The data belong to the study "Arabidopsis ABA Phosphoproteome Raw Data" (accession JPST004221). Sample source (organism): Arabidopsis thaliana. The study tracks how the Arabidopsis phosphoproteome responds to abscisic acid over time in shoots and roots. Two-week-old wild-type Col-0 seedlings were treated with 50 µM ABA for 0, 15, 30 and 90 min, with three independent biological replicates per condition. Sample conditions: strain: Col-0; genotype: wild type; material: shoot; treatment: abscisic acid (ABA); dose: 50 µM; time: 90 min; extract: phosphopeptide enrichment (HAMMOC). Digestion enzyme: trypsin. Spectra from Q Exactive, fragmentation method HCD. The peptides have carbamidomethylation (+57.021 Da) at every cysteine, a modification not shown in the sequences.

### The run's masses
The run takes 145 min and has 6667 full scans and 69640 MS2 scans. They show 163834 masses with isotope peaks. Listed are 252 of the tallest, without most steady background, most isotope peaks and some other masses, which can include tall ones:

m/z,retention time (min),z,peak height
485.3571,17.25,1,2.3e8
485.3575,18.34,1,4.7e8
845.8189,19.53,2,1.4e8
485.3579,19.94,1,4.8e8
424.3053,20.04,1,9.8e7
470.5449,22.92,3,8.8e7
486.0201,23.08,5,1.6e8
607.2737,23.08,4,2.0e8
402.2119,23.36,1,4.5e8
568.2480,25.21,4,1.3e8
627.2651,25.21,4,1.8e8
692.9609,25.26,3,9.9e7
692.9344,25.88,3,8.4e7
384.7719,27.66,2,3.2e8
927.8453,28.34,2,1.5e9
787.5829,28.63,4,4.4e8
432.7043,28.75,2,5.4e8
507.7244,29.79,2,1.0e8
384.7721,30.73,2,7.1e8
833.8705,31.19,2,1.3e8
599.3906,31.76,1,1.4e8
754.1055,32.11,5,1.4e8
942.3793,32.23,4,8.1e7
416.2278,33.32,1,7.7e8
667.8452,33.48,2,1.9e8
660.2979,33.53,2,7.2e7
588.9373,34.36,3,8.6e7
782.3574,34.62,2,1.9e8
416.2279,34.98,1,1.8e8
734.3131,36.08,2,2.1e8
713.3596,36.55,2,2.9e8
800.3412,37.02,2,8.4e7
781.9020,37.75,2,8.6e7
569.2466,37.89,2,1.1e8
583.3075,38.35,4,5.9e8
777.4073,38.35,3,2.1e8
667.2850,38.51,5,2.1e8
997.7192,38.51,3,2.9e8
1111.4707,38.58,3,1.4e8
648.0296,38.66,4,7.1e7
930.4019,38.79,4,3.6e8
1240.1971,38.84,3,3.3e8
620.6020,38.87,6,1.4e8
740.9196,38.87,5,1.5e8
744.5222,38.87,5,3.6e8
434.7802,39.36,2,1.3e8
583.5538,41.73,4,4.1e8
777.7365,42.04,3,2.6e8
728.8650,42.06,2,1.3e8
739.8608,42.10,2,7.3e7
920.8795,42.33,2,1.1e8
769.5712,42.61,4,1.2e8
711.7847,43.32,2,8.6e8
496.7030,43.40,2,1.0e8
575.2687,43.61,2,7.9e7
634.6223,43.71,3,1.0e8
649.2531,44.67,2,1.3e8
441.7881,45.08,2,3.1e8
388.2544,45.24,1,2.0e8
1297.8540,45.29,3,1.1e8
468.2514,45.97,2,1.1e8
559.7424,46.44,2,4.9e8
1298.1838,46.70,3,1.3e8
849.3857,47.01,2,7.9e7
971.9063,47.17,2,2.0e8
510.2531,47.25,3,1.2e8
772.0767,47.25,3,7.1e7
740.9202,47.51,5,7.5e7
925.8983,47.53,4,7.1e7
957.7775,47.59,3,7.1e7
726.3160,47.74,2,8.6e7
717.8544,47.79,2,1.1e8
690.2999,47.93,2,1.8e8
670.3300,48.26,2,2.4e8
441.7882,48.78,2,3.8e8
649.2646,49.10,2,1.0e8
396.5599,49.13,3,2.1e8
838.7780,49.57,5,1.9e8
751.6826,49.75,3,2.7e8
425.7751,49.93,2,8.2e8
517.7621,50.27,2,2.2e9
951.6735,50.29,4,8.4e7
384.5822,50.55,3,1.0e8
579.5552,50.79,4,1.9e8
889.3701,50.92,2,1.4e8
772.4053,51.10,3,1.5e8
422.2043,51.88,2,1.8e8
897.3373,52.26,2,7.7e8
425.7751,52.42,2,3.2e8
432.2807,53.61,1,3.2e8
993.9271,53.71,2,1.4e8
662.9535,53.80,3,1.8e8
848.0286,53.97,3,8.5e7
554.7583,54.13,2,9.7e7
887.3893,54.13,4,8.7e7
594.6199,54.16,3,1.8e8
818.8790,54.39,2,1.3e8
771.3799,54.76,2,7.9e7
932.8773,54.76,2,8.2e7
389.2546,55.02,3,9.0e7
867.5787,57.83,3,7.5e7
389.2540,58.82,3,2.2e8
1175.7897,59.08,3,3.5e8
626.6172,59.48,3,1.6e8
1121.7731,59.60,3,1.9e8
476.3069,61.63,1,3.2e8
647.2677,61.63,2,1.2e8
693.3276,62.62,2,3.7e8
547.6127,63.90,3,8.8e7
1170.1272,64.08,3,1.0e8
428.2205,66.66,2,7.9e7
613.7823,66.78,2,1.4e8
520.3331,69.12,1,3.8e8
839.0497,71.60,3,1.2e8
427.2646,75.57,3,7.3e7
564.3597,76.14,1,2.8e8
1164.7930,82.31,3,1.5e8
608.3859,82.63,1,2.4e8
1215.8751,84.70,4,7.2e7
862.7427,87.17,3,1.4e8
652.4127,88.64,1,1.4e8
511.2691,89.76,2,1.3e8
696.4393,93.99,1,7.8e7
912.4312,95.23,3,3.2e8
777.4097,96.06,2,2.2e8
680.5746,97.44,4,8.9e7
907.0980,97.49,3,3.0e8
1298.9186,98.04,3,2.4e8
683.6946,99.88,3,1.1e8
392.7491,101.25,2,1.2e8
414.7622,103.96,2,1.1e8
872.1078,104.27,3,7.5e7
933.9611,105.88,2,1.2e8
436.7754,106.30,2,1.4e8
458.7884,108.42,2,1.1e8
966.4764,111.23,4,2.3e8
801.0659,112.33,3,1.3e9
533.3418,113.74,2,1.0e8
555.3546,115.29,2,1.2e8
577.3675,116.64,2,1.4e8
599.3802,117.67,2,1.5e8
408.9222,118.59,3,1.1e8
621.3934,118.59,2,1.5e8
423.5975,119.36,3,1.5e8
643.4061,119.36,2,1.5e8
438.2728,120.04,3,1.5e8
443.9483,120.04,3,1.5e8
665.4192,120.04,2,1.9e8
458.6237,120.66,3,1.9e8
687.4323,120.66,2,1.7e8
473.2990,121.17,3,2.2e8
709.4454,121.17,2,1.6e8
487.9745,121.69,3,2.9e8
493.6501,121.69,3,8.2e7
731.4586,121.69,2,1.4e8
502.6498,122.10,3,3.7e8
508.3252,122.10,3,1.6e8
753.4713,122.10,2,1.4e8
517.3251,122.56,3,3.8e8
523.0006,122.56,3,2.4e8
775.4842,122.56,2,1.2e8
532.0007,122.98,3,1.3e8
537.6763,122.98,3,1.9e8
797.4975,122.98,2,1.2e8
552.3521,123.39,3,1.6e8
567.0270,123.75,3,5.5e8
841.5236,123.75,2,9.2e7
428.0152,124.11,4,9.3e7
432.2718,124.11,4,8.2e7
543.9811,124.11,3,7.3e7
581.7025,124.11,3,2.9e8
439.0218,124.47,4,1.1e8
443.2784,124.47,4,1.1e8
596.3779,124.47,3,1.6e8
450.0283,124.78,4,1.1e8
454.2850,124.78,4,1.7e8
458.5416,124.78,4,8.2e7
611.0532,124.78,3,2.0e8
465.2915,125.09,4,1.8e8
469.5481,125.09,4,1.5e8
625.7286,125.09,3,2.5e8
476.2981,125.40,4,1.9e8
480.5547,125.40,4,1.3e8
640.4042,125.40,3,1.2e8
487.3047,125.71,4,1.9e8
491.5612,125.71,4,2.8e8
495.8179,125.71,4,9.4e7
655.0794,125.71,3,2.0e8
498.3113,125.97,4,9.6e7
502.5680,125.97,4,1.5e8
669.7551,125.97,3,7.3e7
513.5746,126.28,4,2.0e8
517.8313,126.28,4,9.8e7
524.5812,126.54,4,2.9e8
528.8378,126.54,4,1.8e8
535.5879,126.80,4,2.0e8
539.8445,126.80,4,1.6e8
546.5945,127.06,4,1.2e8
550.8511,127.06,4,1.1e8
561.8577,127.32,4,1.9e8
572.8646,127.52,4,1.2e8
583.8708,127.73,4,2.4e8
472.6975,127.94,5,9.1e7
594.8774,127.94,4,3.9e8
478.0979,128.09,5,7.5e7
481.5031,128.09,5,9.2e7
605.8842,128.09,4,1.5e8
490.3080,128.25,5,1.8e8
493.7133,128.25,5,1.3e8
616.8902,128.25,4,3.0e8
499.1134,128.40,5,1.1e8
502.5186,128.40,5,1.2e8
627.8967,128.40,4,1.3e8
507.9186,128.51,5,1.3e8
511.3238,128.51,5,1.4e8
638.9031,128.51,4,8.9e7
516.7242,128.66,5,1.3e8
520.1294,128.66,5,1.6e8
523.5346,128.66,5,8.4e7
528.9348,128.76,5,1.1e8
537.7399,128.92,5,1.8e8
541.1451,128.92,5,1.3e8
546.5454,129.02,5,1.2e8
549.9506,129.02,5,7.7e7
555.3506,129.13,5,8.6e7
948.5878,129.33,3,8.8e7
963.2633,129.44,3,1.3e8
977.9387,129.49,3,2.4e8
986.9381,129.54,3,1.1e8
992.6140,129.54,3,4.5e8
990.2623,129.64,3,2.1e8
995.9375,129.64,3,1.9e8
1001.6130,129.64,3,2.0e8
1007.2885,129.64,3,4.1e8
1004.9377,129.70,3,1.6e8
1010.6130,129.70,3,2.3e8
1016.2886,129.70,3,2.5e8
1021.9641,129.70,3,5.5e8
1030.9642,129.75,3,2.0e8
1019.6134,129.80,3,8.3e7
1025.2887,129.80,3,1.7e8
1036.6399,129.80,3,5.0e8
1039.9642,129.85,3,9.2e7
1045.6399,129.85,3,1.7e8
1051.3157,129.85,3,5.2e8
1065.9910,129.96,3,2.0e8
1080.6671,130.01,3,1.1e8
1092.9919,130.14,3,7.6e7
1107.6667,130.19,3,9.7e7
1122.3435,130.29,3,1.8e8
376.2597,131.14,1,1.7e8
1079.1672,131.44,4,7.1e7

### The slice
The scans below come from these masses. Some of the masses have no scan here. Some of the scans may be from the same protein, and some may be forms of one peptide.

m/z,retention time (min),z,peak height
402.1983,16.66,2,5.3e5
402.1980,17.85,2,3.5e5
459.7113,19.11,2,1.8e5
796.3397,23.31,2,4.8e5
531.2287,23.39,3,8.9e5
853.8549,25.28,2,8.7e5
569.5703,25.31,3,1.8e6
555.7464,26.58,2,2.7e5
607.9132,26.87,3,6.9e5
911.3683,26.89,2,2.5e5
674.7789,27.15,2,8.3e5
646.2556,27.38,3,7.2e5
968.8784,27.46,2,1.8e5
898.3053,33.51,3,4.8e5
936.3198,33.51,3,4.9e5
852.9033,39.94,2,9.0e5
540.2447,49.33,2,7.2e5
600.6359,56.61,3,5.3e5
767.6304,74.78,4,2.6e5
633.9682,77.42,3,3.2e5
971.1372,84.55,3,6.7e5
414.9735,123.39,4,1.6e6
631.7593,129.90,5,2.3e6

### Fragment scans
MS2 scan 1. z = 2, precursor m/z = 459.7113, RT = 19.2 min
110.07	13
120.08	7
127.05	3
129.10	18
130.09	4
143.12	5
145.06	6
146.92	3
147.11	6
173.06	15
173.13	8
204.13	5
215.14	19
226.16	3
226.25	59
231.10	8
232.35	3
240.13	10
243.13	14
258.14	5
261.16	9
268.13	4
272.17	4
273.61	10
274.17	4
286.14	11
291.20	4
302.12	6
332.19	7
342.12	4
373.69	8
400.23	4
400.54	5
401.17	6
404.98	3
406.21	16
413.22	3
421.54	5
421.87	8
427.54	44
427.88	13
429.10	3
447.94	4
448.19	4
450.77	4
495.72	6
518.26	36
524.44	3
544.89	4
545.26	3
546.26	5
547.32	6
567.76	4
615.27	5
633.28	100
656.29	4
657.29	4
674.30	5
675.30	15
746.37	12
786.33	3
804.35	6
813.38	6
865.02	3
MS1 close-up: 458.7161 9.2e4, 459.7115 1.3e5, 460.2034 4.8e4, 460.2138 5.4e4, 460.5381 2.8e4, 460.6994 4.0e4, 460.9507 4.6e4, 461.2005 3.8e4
Likeliest peptide: DGLDGEAGGK
Probability: 99%
Identified fragments: 147.11 is y1; 204.13 is y2; 261.16 is y3; 332.19 is y4; 518.26 is y6; 633.28 is y7; 746.37 is y8; 373.69 is y8^2+; 173.06 is b2; 286.14 is b3; 401.17 is b4; 129.10 is y1-18; 130.09 is y1-17; 615.27 is y7-18; 268.13 is b3-18; 145.06 is a2; 258.14 is a3

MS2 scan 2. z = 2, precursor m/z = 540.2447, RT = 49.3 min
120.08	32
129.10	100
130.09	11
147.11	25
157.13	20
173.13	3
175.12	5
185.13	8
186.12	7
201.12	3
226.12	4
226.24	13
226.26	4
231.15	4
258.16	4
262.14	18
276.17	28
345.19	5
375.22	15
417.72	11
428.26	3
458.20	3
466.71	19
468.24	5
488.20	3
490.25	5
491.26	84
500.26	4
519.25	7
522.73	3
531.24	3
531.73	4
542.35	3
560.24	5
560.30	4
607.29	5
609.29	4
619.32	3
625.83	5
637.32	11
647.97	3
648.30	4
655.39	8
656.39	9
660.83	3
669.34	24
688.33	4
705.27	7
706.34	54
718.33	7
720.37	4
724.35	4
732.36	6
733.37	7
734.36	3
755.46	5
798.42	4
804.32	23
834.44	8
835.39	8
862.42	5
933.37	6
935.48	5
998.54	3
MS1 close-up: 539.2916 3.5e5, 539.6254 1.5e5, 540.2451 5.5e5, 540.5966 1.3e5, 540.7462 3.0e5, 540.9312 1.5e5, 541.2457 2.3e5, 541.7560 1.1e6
Likeliest peptide: FKS[Phospho]FDLDK
Probability: 99%
Identified fragments: 147.11 is y1; 262.14 is y2; 375.22 is y3; 490.25 is y4; 637.32 is y5; 804.32 is y6; 466.71 is y7^2+; 276.17 is b2; 705.27 is b5; 933.37 is b7; 129.10 is y1-18; 130.09 is y1-17; 706.34 is y6-98; 834.44 is y7-98; 417.72 is y7-98^2+; 458.20 is y7-17^2+; 258.16 is b2-18; 345.19 is b3-98; 607.29 is b5-98; 720.37 is b6-98; 835.39 is b7-98; 491.26 is precursor-98^2+; 531.24 is precursor-18^2+; 531.73 is precursor-17^2+; 120.08 is imm(F)
Likely also present: RLASINVENVETNR (3+), giving 175.12 is y1; 428.26 is b4; 519.25 is y4; 655.39 is b6; 732.36 is y6

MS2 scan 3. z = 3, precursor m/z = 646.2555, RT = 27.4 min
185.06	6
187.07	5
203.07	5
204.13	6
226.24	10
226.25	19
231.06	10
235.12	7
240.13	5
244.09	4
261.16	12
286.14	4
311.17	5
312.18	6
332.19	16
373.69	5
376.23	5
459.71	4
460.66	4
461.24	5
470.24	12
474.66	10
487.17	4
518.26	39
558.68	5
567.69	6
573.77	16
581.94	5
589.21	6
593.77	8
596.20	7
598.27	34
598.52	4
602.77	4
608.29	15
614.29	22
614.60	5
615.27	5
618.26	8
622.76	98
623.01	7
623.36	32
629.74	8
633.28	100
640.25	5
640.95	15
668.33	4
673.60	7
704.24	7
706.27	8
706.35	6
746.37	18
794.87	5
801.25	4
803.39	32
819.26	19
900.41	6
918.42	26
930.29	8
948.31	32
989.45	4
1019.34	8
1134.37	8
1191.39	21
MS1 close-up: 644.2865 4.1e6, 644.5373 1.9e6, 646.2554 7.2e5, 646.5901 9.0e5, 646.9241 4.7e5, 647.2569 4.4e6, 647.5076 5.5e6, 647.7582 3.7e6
Compared with scan 1, the neutral mass is about 1018.34 Da heavier. The peaks in common include that scan's y2, y3, y4, y6, y7, y8 and y8^2+. Shifted by that mass: scan 1's b2 to 1191.39 (b11 here).
Likeliest peptide: DDDKDDDEADGLDGEAGGK
Probability: 99%
Identified fragments: 204.13 is y2; 261.16 is y3; 332.19 is y4; 461.24 is y5; 518.26 is y6; 633.28 is y7; 746.37 is y8; 373.69 is y8^2+; 803.39 is y9; 918.42 is y10; 459.71 is y10^2+; 989.45 is y11; 231.06 is b2; 589.21 is b5; 704.24 is b6; 819.26 is b7; 948.31 is b8; 474.66 is b8^2+; 1019.34 is b9; 1134.37 is b10; 567.69 is b10^2+; 1191.39 is b11; 596.20 is b11^2+; 615.27 is y7-18; 900.41 is y10-18; 801.25 is b7-18; 930.29 is b8-18; 558.68 is b10-18^2+; 203.07 is a2; 640.25 is precursor-18^3+; 187.07 is internal AD; 244.09 is internal ADG; 286.14 is internal DGL

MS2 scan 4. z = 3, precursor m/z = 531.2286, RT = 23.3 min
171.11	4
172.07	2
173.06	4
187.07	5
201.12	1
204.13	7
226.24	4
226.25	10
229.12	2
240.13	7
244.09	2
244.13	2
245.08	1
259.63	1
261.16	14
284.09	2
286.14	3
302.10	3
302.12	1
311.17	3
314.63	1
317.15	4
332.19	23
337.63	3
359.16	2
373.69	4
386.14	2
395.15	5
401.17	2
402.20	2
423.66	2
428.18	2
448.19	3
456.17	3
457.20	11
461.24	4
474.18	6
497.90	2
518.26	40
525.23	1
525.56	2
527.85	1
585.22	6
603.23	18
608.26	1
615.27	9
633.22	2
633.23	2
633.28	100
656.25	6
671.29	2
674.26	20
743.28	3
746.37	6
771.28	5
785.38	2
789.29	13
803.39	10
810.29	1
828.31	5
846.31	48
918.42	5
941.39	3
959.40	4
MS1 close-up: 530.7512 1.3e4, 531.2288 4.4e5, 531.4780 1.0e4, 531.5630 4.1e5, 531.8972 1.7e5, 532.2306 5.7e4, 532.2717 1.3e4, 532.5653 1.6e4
Against scan 3, this peptide measures about 345.08 Da lighter. Recurring here: that scan's y4, y5, y6, y7, y8, y8^2+, y9 and y10. Shifted by that mass, divided by the ion's charge: that scan's b5 to 244.13 (b2 here), b6 to 359.16 (b3 here), b7 to 474.18 (b4 here), b8 to 603.23 (b5 here), b8^2+ to 302.12 (b5^2+ here).
Likeliest peptide: KDDDEADGLDGEAGGK
Probability: 99%
Identified fragments: 204.13 is y2; 261.16 is y3; 332.19 is y4; 461.24 is y5; 518.26 is y6; 259.63 is y6^2+; 633.28 is y7; 317.15 is y7^2+; 746.37 is y8; 373.69 is y8^2+; 803.39 is y9; 402.20 is y9^2+; 918.42 is y10; 244.13 is b2; 359.16 is b3; 474.18 is b4; 603.23 is b5; 302.12 is b5^2+; 674.26 is b6; 337.63 is b6^2+; 789.29 is b7; 395.15 is b7^2+; 846.31 is b8; 423.66 is b8^2+; 959.40 is b9; 615.27 is y7-18; 785.38 is y9-18; 608.26 is y13-18^2+; 456.17 is b4-18; 585.22 is b5-18; 656.25 is b6-18; 771.28 is b7-18; 386.14 is b7-18^2+; 828.31 is b8-18; 941.39 is b9-18; 171.11 is internal GL; 173.06 is internal DG; 187.07 is internal AD; 201.12 is internal LD-28; 229.12 is internal LD; 244.09 is internal ADG; 245.08 is internal DE; 284.09 is internal DGE-18; 286.14 is internal DGL; 302.10 is internal DGE; 401.17 is internal DGLD

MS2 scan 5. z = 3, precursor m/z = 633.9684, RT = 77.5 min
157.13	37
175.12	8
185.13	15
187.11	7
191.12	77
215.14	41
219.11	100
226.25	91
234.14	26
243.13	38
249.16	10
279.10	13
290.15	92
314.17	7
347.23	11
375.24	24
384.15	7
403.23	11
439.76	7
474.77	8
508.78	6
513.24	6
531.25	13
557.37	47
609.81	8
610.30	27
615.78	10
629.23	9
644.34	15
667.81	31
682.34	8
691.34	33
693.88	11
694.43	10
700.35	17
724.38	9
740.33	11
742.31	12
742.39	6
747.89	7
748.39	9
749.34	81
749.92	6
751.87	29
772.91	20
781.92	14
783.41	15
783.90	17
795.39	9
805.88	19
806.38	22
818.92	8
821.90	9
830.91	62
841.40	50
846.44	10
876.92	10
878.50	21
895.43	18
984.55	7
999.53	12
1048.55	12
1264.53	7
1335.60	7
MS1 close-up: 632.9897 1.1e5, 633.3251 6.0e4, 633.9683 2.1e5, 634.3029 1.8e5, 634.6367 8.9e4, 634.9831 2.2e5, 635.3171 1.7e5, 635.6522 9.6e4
Likeliest peptide: FAAIYDSSS[Phospho]PSHPLLSK
Probability: 55%
Next best: FAAIYDS[Phospho]SSPSHPLLSK (25%); FAAIYDSS[Phospho]SPSHPLLSK (15%)
The peaks do not settle the modification site.
Identified fragments, assuming the first: 234.14 is y2; 347.23 is y3; 557.37 is y5; 694.43 is y6; 878.50 is y8; 439.76 is y8^2+; 610.30 is y11^2+; 667.81 is y12^2+; 749.34 is y13^2+; 805.88 is y14^2+; 841.40 is y15^2+; 876.92 is y16^2+; 219.11 is b2; 290.15 is b3; 403.23 is b4; 700.35 is y13-98^2+; 740.33 is y13-18^2+; 191.12 is a2; 375.24 is a4; 157.13 is internal AI-28; 185.13 is internal AI; 279.10 is internal YD; 806.38 is y14^2+ isotope

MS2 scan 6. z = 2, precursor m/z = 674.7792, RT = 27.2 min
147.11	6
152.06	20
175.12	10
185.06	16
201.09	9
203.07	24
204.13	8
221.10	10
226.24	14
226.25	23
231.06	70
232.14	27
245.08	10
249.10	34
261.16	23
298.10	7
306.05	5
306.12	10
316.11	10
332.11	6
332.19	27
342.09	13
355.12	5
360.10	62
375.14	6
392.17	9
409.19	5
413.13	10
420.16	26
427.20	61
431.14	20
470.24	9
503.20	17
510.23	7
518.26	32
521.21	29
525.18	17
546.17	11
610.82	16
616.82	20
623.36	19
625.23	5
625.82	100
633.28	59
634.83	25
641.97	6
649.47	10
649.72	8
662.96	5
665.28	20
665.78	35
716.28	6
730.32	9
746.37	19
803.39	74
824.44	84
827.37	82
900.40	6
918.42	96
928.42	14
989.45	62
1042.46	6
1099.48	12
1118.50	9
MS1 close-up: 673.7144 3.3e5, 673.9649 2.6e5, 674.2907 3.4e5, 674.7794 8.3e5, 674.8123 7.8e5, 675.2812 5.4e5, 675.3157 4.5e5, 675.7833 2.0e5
Compared with scan 4, this peptide measures about 243.12 Da lighter. Shared peaks include scan 4's y2, y3, y4, y6, y7, y8, y9 and y10. Moved by the same mass: that scan's b4 to 231.06 (b2 here), b5 to 360.10 (b3 here), b6 to 431.14 (b4 here), b7 to 546.17 (b5 here), b9 to 716.28 (b7 here).
Likeliest peptide: DDEADGLDGEAGGK
Probability: 99%
Identified fragments: 147.11 is y1; 204.13 is y2; 261.16 is y3; 332.19 is y4; 518.26 is y6; 633.28 is y7; 746.37 is y8; 803.39 is y9; 918.42 is y10; 989.45 is y11; 1118.50 is y12; 231.06 is b2; 360.10 is b3; 431.14 is b4; 546.17 is b5; 716.28 is b7; 900.40 is y10-18; 342.09 is b3-18; 413.13 is b4-18; 203.07 is a2; 332.11 is a3; 665.78 is precursor-18^2+; 201.09 is internal EA; 245.08 is internal DE; 298.10 is internal DEA-18; 316.11 is internal DEA

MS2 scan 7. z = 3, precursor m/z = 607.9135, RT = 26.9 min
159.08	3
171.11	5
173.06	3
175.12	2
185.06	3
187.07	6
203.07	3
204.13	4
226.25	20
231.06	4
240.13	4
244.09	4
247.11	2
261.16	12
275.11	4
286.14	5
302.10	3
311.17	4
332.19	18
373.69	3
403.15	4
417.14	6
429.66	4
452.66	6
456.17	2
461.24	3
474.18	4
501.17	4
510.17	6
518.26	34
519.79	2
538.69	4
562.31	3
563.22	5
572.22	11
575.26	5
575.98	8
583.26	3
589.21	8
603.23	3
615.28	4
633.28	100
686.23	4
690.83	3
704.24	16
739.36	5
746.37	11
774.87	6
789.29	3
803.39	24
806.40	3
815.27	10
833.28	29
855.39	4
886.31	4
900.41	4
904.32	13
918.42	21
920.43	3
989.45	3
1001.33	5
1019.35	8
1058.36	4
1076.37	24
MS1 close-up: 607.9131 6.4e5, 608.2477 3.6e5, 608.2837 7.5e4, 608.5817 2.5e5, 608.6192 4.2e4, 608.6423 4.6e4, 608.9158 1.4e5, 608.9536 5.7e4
Against scan 3, the neutral mass is about 115.03 Da lighter. Shared peaks include scan 3's y5, y6, y7, y8, y8^2+, y9, y10 and y11. Moved by the same mass, divided by the ion's charge: scan 3's b5 to 474.18 (b4 here), b6 to 589.21 (b5 here), b7 to 704.24 (b6 here), b8 to 833.28 (b7 here), b8^2+ to 417.14 (b7^2+ here).
Likeliest peptide: DDKDDDEADGLDGEAGGK
Probability: 99%
Identified fragments: 204.13 is y2; 261.16 is y3; 332.19 is y4; 461.24 is y5; 518.26 is y6; 633.28 is y7; 746.37 is y8; 373.69 is y8^2+; 803.39 is y9; 918.42 is y10; 989.45 is y11; 231.06 is b2; 474.18 is b4; 589.21 is b5; 704.24 is b6; 833.28 is b7; 417.14 is b7^2+; 904.32 is b8; 452.66 is b8^2+; 1019.35 is b9; 510.17 is b9^2+; 1076.37 is b10; 538.69 is b10^2+; 615.28 is y7-18; 900.41 is y10-18; 456.17 is b4-18; 686.23 is b6-18; 815.27 is b7-18; 886.31 is b8-18; 1001.33 is b9-18; 501.17 is b9-18^2+; 1058.36 is b10-18; 203.07 is a2; 159.08 is internal AD-28; 171.11 is internal GL; 173.06 is internal DG; 187.07 is internal AD; 244.09 is internal ADG; 286.14 is internal DGL; 302.10 is internal DGE

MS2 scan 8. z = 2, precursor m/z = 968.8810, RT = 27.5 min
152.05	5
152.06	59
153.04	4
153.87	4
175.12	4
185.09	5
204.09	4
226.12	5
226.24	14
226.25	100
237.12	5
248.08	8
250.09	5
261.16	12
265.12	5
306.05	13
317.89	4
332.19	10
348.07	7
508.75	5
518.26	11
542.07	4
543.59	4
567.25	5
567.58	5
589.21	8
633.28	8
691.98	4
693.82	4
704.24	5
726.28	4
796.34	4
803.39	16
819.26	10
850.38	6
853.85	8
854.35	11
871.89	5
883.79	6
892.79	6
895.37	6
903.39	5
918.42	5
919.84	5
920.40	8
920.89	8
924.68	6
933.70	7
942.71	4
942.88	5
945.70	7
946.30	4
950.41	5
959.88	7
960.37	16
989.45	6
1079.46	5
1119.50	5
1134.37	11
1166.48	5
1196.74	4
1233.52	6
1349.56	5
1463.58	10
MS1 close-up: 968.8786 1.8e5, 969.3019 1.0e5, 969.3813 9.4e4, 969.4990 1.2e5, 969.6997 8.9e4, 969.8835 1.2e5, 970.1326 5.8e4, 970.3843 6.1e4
The same neutral mass as scan 3, in a different charge state and at about the same time. Shared peaks include scan 3's b10, y3, y4, y6, y7, y9, y10 and y11.
Likeliest peptide: DDDKDDDEADGLDGEAGGK
Probability: 99%
Identified fragments: 261.16 is y3; 332.19 is y4; 518.26 is y6; 633.28 is y7; 803.39 is y9; 918.42 is y10; 989.45 is y11; 1233.52 is y13; 1463.58 is y15; 796.34 is y16^2+; 853.85 is y17^2+; 589.21 is b5; 704.24 is b6; 819.26 is b7; 1134.37 is b10; 959.88 is precursor-18^2+; 960.37 is precursor-17^2+; 854.35 is y17^2+ isotope

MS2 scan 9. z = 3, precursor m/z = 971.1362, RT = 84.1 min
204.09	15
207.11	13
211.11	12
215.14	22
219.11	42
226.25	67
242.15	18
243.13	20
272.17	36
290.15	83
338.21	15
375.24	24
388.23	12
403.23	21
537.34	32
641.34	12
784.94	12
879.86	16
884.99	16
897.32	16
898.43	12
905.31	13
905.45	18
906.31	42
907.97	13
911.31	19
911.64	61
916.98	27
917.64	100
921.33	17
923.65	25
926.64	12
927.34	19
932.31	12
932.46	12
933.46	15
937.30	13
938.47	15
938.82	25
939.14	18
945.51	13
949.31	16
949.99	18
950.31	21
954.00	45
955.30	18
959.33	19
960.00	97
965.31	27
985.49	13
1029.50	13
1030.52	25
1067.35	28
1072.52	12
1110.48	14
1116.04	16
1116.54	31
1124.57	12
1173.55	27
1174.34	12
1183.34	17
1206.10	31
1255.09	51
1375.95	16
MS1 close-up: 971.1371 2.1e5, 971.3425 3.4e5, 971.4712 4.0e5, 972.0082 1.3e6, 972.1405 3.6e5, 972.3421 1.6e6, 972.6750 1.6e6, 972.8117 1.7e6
Likeliest peptide: FAAIYDSSS[Phospho]PSHPLLSKPSTSALDSPR
Probability: 50%
Next best: FAAIYDSSSPS[Phospho]HPLLSKPSTSALDSPR (20%); FAAIYDSS[Phospho]SPSHPLLSKPSTSALDSPR (10%); FAAIYDSSSPSHPLLS[Phospho]KPSTSALDSPR (5%)
The peaks do not settle the modification site.
Identified fragments, assuming the first: 272.17 is y2; 933.46 is y9; 1030.52 is y10; 784.94 is y15^2+; 945.51 is y18^2+; 1072.52 is y20^2+; 1116.04 is y21^2+; 1173.55 is y22^2+; 1255.09 is y23^2+; 898.43 is y25^3+; 219.11 is b2; 290.15 is b3; 403.23 is b4; 1124.57 is y22-98^2+; 1206.10 is y23-98^2+; 375.24 is a4; 938.47 is precursor-98^3+; 1116.54 is y21^2+ isotope

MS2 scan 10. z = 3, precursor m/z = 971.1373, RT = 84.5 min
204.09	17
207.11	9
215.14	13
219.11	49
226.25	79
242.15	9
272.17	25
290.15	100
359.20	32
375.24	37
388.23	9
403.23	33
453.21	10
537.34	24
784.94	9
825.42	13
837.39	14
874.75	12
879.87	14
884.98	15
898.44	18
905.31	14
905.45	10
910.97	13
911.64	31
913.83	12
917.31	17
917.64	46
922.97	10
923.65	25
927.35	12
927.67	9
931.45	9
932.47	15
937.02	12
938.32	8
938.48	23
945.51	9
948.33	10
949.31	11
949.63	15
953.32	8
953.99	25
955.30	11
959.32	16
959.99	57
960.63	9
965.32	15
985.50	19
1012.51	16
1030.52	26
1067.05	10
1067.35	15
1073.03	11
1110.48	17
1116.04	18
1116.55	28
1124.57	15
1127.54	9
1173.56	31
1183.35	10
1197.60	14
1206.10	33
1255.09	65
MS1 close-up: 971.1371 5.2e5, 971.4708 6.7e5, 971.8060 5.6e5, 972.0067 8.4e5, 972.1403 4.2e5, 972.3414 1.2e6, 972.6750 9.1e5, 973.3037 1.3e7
Likeliest peptide: FAAIYDSSS[Phospho]PSHPLLSKPSTSALDSPR
Probability: 30%
Next best: FAAIYDSSSPS[Phospho]HPLLSKPSTSALDSPR (20%); FAAIYDSS[Phospho]SPSHPLLSKPSTSALDSPR (10%); FAAIYDS[Phospho]SSPSHPLLSKPSTSALDSPR (10%)
The peaks do not settle the modification site.
Identified fragments, assuming the first: 272.17 is y2; 359.20 is y3; 1030.52 is y10; 784.94 is y15^2+; 945.51 is y18^2+; 1116.04 is y21^2+; 1173.56 is y22^2+; 1255.09 is y23^2+; 874.75 is y24^3+; 898.44 is y25^3+; 219.11 is b2; 290.15 is b3; 403.23 is b4; 1012.51 is y10-18; 1067.05 is y21-98^2+; 1124.57 is y22-98^2+; 1206.10 is y23-98^2+; 375.24 is a4; 938.48 is precursor-98^3+; 1116.55 is y21^2+ isotope

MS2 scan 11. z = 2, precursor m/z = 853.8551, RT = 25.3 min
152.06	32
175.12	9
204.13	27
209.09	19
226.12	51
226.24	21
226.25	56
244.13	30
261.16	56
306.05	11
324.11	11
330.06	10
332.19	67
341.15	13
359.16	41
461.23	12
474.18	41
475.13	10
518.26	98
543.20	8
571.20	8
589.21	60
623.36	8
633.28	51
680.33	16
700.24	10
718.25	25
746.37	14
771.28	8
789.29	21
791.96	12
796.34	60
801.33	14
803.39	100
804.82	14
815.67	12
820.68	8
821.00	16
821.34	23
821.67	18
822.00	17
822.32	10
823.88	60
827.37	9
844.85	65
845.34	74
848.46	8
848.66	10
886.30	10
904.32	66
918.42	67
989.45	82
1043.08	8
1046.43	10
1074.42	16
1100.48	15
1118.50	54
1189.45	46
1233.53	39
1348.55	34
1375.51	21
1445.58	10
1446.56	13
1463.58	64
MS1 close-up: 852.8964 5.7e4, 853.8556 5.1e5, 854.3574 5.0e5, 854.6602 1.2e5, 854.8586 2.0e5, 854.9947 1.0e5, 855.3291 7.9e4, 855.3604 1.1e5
Compared with scan 7, the neutral mass is about 115.02 Da lighter. Recurring here: scan 7's y4, y5, y6, y7, y8, y9, y10 and y11. Shifted by that mass: scan 7's b4 to 359.16 (b3 here), b5 to 474.18 (b4 here), b6 to 589.21 (b5 here), b7 to 718.25 (b6 here), b8 to 789.29 (b7 here).
Likeliest peptide: DKDDDEADGLDGEAGGK
Probability: 99%
Identified fragments: 204.13 is y2; 261.16 is y3; 332.19 is y4; 461.23 is y5; 518.26 is y6; 633.28 is y7; 746.37 is y8; 803.39 is y9; 918.42 is y10; 989.45 is y11; 1118.50 is y12; 1233.53 is y13; 1348.55 is y14; 1463.58 is y15; 796.34 is y16^2+; 244.13 is b2; 359.16 is b3; 474.18 is b4; 589.21 is b5; 718.25 is b6; 789.29 is b7; 904.32 is b8; 1074.42 is b10; 1189.45 is b11; 1375.51 is b13; 1100.48 is y12-18; 226.12 is b2-18; 341.15 is b3-18; 571.20 is b5-18; 700.24 is b6-18; 771.28 is b7-18; 886.30 is b8-18; 1046.43 is a10; 844.85 is precursor-18^2+; 845.34 is precursor-17^2+; 475.13 is internal DDDE

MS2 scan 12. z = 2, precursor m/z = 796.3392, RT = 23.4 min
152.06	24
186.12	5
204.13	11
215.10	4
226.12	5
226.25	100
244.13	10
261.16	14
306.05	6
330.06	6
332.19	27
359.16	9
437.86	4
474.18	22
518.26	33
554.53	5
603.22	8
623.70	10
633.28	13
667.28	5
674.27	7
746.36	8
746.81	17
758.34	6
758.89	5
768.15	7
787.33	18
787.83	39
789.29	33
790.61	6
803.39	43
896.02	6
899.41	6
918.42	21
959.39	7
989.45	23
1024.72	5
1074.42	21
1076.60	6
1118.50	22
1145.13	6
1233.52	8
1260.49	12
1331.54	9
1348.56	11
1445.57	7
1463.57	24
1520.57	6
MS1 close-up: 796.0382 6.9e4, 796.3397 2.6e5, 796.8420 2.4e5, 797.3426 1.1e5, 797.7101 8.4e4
The same neutral mass as scan 4, at another charge and at about the same time. Shared peaks include that scan's y2, y3, y4, y6, y7, y8, y9 and y10.
Likeliest peptide: KDDDEADGLDGEAGGK
Probability: 99%
Identified fragments: 204.13 is y2; 261.16 is y3; 332.19 is y4; 518.26 is y6; 633.28 is y7; 746.36 is y8; 803.39 is y9; 918.42 is y10; 989.45 is y11; 1118.50 is y12; 1233.52 is y13; 1348.56 is y14; 1463.57 is y15; 244.13 is b2; 359.16 is b3; 474.18 is b4; 603.22 is b5; 674.27 is b6; 789.29 is b7; 959.39 is b9; 1074.42 is b10; 1260.49 is b12; 1445.57 is b15; 186.12 is y2-18; 226.12 is b2-18; 787.33 is precursor-18^2+; 787.83 is precursor-17^2+

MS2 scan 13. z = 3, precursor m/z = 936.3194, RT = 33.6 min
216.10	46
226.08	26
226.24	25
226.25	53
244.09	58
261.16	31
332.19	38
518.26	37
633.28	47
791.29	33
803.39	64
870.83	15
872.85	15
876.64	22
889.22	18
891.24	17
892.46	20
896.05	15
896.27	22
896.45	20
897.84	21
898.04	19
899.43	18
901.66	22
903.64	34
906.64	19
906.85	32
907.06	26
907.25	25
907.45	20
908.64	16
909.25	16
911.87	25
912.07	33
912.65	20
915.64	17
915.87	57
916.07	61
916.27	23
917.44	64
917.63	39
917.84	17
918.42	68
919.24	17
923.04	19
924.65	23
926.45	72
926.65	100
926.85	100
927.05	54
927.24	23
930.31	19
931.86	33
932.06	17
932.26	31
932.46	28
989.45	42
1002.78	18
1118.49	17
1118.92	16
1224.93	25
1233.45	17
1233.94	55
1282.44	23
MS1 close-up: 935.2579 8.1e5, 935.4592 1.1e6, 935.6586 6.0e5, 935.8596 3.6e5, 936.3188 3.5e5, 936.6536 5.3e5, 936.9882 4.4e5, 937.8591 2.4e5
Against scan 8, this peptide measures about 870.19 Da heavier. The peaks in common include that scan's y3, y4, y6, y7, y9, y10 and y11.
Likeliest peptide: NEDDDS[Phospho]DDDDKDDDEADGLDGEAGGK
Probability: 90%
Identified fragments: 261.16 is y3; 332.19 is y4; 518.26 is y6; 633.28 is y7; 803.39 is y9; 918.42 is y10; 989.45 is y11; 1118.49 is y12; 1224.93 is y23^2+; 1282.44 is y24^2+; 244.09 is b2; 1002.78 is b17^2+; 1233.45 is y24-98^2+; 226.08 is b2-18; 896.27 is b16-98^2+; 216.10 is a2; 930.31 is precursor-18^3+

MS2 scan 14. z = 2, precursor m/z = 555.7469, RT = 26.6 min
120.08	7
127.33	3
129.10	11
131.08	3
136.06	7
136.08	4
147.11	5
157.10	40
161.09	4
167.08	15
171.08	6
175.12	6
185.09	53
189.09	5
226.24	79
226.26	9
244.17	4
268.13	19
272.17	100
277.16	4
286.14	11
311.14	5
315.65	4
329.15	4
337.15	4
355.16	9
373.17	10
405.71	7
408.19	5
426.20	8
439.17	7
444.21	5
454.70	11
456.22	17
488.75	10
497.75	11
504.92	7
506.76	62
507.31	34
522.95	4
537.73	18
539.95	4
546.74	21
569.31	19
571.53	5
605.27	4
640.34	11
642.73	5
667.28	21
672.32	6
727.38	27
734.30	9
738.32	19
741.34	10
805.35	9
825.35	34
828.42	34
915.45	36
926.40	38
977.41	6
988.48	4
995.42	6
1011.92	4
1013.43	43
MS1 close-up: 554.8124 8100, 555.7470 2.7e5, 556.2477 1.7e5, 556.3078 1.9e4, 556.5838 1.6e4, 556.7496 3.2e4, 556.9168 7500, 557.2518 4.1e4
Likeliest peptide: PSTSALDS[Phospho]PR
Probability: 99%
Identified fragments: 175.12 is y1; 272.17 is y2; 439.17 is y3; 667.28 is y5; 738.32 is y6; 825.35 is y7; 926.40 is y8; 1013.43 is y9; 185.09 is b2; 286.14 is b3; 373.17 is b4; 444.21 is b5; 672.32 is b7; 456.22 is y4-98; 569.31 is y5-98; 640.34 is y6-98; 727.38 is y7-98; 828.42 is y8-98; 454.70 is y8-18^2+; 915.45 is y9-98; 995.42 is y9-18; 167.08 is b2-18; 268.13 is b3-18; 355.16 is b4-18; 426.20 is b5-18; 741.34 is b8-98; 157.10 is a2; 506.76 is precursor-98^2+; 546.74 is precursor-18^2+; 161.09 is internal ST-28; 171.08 is internal ST-18; 189.09 is internal ST

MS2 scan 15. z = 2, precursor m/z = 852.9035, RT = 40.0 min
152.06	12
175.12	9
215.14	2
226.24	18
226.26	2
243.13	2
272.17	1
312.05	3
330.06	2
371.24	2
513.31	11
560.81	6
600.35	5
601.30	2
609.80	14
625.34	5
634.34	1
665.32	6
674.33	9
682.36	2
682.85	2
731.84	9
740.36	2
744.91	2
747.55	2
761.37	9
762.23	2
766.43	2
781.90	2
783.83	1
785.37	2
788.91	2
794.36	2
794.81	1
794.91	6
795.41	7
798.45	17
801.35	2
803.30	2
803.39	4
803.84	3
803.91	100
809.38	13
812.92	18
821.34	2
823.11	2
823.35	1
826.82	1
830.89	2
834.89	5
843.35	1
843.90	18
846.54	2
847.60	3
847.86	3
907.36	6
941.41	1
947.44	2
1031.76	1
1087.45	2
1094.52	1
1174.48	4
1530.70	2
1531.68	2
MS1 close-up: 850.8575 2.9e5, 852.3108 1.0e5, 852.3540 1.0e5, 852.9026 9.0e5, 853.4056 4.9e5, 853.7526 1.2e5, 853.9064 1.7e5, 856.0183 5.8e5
Likeliest peptide: IEDEPRS[Phospho]PTSPQLR
Probability: 99%
Identified fragments: 175.12 is y1; 513.31 is y4; 600.35 is y5; 798.45 is y7; 609.80 is y10^2+; 674.33 is y11^2+; 731.84 is y12^2+; 243.13 is b2; 740.36 is b6; 907.36 is b7; 1530.70 is b13; 947.44 is y8-18; 560.81 is y10-98^2+; 601.30 is y10-17^2+; 625.34 is y11-98^2+; 665.32 is y11-18^2+; 682.85 is y12-98^2+; 809.38 is b7-98; 1087.45 is b9-18; 1094.52 is b10-98; 1174.48 is b10-18; 215.14 is a2; 803.91 is precursor-98^2+; 843.90 is precursor-18^2+

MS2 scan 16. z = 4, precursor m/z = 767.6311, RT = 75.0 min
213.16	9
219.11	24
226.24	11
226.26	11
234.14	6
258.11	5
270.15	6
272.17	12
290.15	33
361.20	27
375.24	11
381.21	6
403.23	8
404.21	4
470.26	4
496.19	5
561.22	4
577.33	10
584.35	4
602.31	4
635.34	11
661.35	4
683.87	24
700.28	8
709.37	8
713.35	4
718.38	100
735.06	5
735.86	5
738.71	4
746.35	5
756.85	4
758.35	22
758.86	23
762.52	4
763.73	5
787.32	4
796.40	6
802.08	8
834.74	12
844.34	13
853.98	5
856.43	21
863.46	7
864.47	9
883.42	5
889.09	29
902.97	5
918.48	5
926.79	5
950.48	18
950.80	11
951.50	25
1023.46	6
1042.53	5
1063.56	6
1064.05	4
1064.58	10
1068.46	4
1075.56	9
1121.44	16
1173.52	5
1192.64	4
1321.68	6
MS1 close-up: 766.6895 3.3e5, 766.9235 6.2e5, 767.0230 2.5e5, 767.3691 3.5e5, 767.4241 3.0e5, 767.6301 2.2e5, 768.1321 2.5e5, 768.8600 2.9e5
Likeliest peptide: FAAIYDSSSPSHPLLSKPSTSALDS[Phospho]PRR
Probability: 50%
Next best: FAAIYDSSSPSHPLLS[Phospho]KPSTSALDSPRR (15%); FAAIYDSSSPSHPLLSKPSTS[Phospho]ALDSPRR (10%); FAAIYDSSSPSHPLLSKPS[Phospho]TSALDSPRR (5%)
The peaks do not settle the modification site.
Identified fragments, assuming the first: 902.97 is y16^2+; 709.37 is y19^3+; 796.40 is y22^3+; 834.74 is y23^3+; 889.09 is y24^3+; 926.79 is y25^3+; 219.11 is b2; 290.15 is b3; 403.23 is b4; 853.98 is y16-98^2+; 375.24 is a4
Likely also present: VLEQLSGQTPVFSK (2+), giving 213.16 is b2; 234.14 is y2; 381.21 is y3; 470.26 is b4; 577.33 is y5; 863.46 is y8

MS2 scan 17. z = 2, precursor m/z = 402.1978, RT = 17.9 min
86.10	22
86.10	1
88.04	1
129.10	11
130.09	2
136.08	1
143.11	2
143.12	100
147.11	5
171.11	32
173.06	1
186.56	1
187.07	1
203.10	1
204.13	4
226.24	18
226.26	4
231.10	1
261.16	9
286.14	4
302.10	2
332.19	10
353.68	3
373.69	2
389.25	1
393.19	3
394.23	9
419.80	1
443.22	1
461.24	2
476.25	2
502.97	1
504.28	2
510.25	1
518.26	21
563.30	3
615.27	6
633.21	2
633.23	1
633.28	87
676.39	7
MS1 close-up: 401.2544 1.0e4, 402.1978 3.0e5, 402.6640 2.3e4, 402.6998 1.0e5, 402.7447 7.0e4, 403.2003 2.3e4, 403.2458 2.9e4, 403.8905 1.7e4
Against scan 1, this peptide measures about 115.03 Da lighter. The peaks in common include scan 1's y1, y2, y3, y4, y6, y7 and y8^2+. Shifted by that mass: that scan's b3 to 171.11 (b2 here), b4 to 286.14 (b3 here).
Likeliest peptide: GLDGEAGGK
Probability: 99%
Identified fragments: 147.11 is y1; 204.13 is y2; 261.16 is y3; 332.19 is y4; 461.24 is y5; 518.26 is y6; 633.28 is y7; 373.69 is y8^2+; 171.11 is b2; 286.14 is b3; 129.10 is y1-18; 130.09 is y1-17; 443.22 is y5-18; 615.27 is y7-18; 143.12 is a2; 393.19 is precursor-18^2+; 173.06 is internal DG; 187.07 is internal GE; 302.10 is internal DGE; 86.10 is imm(L/I); 88.04 is imm(D)

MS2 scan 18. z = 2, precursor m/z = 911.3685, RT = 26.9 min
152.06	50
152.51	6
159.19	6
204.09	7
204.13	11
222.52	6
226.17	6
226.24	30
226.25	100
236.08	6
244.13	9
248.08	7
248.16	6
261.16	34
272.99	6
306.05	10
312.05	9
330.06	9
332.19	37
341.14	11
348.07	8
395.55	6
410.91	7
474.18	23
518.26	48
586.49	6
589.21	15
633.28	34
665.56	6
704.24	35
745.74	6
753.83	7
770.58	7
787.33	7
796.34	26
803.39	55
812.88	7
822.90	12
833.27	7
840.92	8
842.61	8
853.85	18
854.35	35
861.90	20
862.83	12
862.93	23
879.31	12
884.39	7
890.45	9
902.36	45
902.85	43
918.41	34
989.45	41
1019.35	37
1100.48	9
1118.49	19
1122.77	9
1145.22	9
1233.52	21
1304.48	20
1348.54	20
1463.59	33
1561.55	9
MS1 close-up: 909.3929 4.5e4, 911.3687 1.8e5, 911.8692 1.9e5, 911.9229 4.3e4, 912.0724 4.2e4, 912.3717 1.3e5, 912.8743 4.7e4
The same neutral mass as scan 7, in a different charge state and at about the same time. Shared peaks include scan 7's y2, y3, y4, y6, y7, y9, y10 and y11.
Likeliest peptide: DDKDDDEADGLDGEAGGK
Probability: 99%
Identified fragments: 204.13 is y2; 261.16 is y3; 332.19 is y4; 518.26 is y6; 633.28 is y7; 803.39 is y9; 918.41 is y10; 989.45 is y11; 1118.49 is y12; 1233.52 is y13; 1348.54 is y14; 1463.59 is y15; 796.34 is y16^2+; 853.85 is y17^2+; 474.18 is b4; 589.21 is b5; 704.24 is b6; 833.27 is b7; 1019.35 is b9; 1304.48 is b12; 244.13 is y3-17; 1100.48 is y12-18; 787.33 is y16-18^2+; 341.14 is b3-18; 902.36 is precursor-18^2+; 902.85 is precursor-17^2+; 854.35 is y17^2+ isotope

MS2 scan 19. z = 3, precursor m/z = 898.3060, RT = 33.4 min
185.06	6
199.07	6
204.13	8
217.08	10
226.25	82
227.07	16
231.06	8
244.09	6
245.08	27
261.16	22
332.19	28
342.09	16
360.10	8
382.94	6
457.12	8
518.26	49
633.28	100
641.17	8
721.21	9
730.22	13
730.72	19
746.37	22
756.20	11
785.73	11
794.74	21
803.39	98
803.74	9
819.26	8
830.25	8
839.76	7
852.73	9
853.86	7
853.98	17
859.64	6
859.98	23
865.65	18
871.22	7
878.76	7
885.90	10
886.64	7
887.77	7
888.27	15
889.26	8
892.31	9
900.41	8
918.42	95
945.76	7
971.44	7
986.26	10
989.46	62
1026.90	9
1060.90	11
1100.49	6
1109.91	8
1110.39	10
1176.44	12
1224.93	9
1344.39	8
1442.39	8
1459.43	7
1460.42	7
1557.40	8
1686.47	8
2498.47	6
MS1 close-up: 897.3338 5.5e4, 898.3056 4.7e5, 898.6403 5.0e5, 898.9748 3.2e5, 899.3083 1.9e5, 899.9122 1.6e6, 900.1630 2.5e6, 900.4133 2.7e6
Compared with scan 13, the neutral mass is about 114.04 Da lighter. The two peak together, so the shorter may have broken off the longer in the ion source. Recurring here: scan 13's y3, y4, y6, y7, y9, y10, y11 and y23^2+. Moved by the same mass, divided by the ion's charge: scan 13's b17^2+ to 945.76 (b16^2+ here).
Likeliest peptide: EDDDS[Phospho]DDDDKDDDEADGLDGEAGGK
Probability: 99%
Identified fragments: 204.13 is y2; 261.16 is y3; 332.19 is y4; 518.26 is y6; 633.28 is y7; 746.37 is y8; 803.39 is y9; 918.42 is y10; 989.46 is y11; 853.86 is y17^2+; 1224.93 is y23^2+; 245.08 is b2; 360.10 is b3; 852.73 is b14^2+; 945.76 is b16^2+; 900.41 is y10-18; 971.44 is y11-18; 1100.49 is y12-18; 1060.90 is y21-98^2+; 227.07 is b2-18; 342.09 is b3-18; 457.12 is b4-18; 1557.40 is b13-18; 803.74 is b14-98^2+; 217.08 is a2; 865.65 is precursor-98^3+; 892.31 is precursor-18^3+; 231.06 is internal DD; 244.09 is internal ADG

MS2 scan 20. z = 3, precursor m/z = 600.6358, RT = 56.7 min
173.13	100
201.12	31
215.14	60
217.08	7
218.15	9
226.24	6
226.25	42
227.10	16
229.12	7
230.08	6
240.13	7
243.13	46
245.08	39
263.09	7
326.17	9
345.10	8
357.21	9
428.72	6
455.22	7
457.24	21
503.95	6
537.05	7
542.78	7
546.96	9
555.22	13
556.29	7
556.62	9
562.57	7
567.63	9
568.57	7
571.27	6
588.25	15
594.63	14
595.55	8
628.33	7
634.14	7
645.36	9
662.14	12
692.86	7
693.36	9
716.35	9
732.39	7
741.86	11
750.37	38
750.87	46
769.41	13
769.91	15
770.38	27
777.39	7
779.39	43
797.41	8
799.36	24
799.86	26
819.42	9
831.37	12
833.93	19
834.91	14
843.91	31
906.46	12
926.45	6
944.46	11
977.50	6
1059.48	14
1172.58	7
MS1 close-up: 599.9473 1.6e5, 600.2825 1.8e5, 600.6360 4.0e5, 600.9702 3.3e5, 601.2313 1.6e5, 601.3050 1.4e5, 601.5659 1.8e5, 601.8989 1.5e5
Likeliest peptide: LEEQKIDLDKPEVED
Probability: 99%
Identified fragments: 263.09 is y2; 588.25 is y5; 716.35 is y6; 831.37 is y7; 944.46 is y8; 1059.48 is y9; 1172.58 is y10; 779.39 is y13^2+; 843.91 is y14^2+; 243.13 is b2; 628.33 is b5; 428.72 is b7^2+; 542.78 is b9^2+; 769.41 is b13^2+; 833.93 is b14^2+; 245.08 is y2-18; 926.45 is y8-18; 770.38 is y13-18^2+; 834.91 is y14-18^2+; 215.14 is a2; 594.63 is precursor-18^3+; 326.17 is internal PEV; 357.21 is internal KID; 455.22 is internal PEVE; 769.91 is b13^2+ isotope

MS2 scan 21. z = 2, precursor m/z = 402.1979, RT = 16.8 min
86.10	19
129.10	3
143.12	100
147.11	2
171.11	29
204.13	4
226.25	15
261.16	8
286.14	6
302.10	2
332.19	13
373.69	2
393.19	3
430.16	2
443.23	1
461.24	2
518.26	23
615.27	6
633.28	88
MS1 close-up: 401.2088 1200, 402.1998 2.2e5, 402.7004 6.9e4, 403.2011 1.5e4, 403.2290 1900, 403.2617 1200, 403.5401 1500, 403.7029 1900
Same precursor as scan 17. Shared peaks include that scan's y1, y2, y3, y4, y5, y6, y7 and y8^2+.
Likeliest peptide: GLDGEAGGK
Probability: 99%
Identified fragments: 147.11 is y1; 204.13 is y2; 261.16 is y3; 332.19 is y4; 461.24 is y5; 518.26 is y6; 633.28 is y7; 373.69 is y8^2+; 171.11 is b2; 286.14 is b3; 129.10 is y1-18; 443.23 is y5-18; 615.27 is y7-18; 143.12 is a2; 393.19 is precursor-18^2+; 302.10 is internal DGE; 86.10 is imm(L/I)

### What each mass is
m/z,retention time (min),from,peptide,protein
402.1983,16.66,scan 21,GLDGEAGGK,At3g12390
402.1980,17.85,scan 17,GLDGEAGGK,At3g12390
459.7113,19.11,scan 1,DGLDGEAGGK,At3g12390
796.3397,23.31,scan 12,KDDDEADGLDGEAGGK,At3g12390
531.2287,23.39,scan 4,KDDDEADGLDGEAGGK,At3g12390
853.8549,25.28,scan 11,DKDDDEADGLDGEAGGK,At3g12390
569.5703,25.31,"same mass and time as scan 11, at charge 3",DKDDDEADGLDGEAGGK,At3g12390
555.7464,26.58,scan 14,PSTSALDS[Phospho]PR,Choline transporter-like protein (A0A654FWQ0)
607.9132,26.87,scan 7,DDKDDDEADGLDGEAGGK,At3g12390
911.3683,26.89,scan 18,DDKDDDEADGLDGEAGGK,At3g12390
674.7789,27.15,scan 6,DDEADGLDGEAGGK,At3g12390
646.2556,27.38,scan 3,DDDKDDDEADGLDGEAGGK,At3g12390
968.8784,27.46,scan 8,DDDKDDDEADGLDGEAGGK,At3g12390
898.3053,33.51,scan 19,EDDDS[Phospho]DDDDKDDDEADGLDGEAGGK,At3g12390
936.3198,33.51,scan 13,NEDDDS[Phospho]DDDDKDDDEADGLDGEAGGK,At3g12390
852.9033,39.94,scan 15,IEDEPRS[Phospho]PTSPQLR,mannose-1-phosphate guanylyltransferase (A0A178V7C0)
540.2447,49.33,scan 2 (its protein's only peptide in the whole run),FKS[Phospho]FDLDK,MEKK1 (rests on one peptide)
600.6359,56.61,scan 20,LEEQKIDLDKPEVED,At3g12390 (or a close relative)
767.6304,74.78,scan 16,FAAIYDSSSPSHPLLSKPSTSALDS[Phospho]PRR (site uncertain),Choline transporter-like protein (A0A654FWQ0)
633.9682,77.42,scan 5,FAAIYDSSS[Phospho]PSHPLLSK (site uncertain),Choline transporter-like protein (A0A654FWQ0)
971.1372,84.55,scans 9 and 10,FAAIYDSSS[Phospho]PSHPLLSKPSTSALDSPR (site uncertain),Choline transporter-like protein (A0A654FWQ0)
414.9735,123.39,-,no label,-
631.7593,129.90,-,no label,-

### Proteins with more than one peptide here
- Scans 1, 3, 4, 6, 7, 8, 11, 12, 13, 17, 18, 19, 20 and 21: 10 peptides of Nascent polypeptide-associated complex subunit alpha-like protein 1 (At3g12390, Q9LHG9). These scans cover residues 13-27 and 31-56 of its 203 residues. 1 of the peptides could also come from a close relative.
- Scans 5, 9, 14 and 16: 4 peptides of Choline transporter-like protein (At4g38640, A0A654FWQ0). These scans cover residues 11-38 of its 556 residues. Scan 10 may belong here too.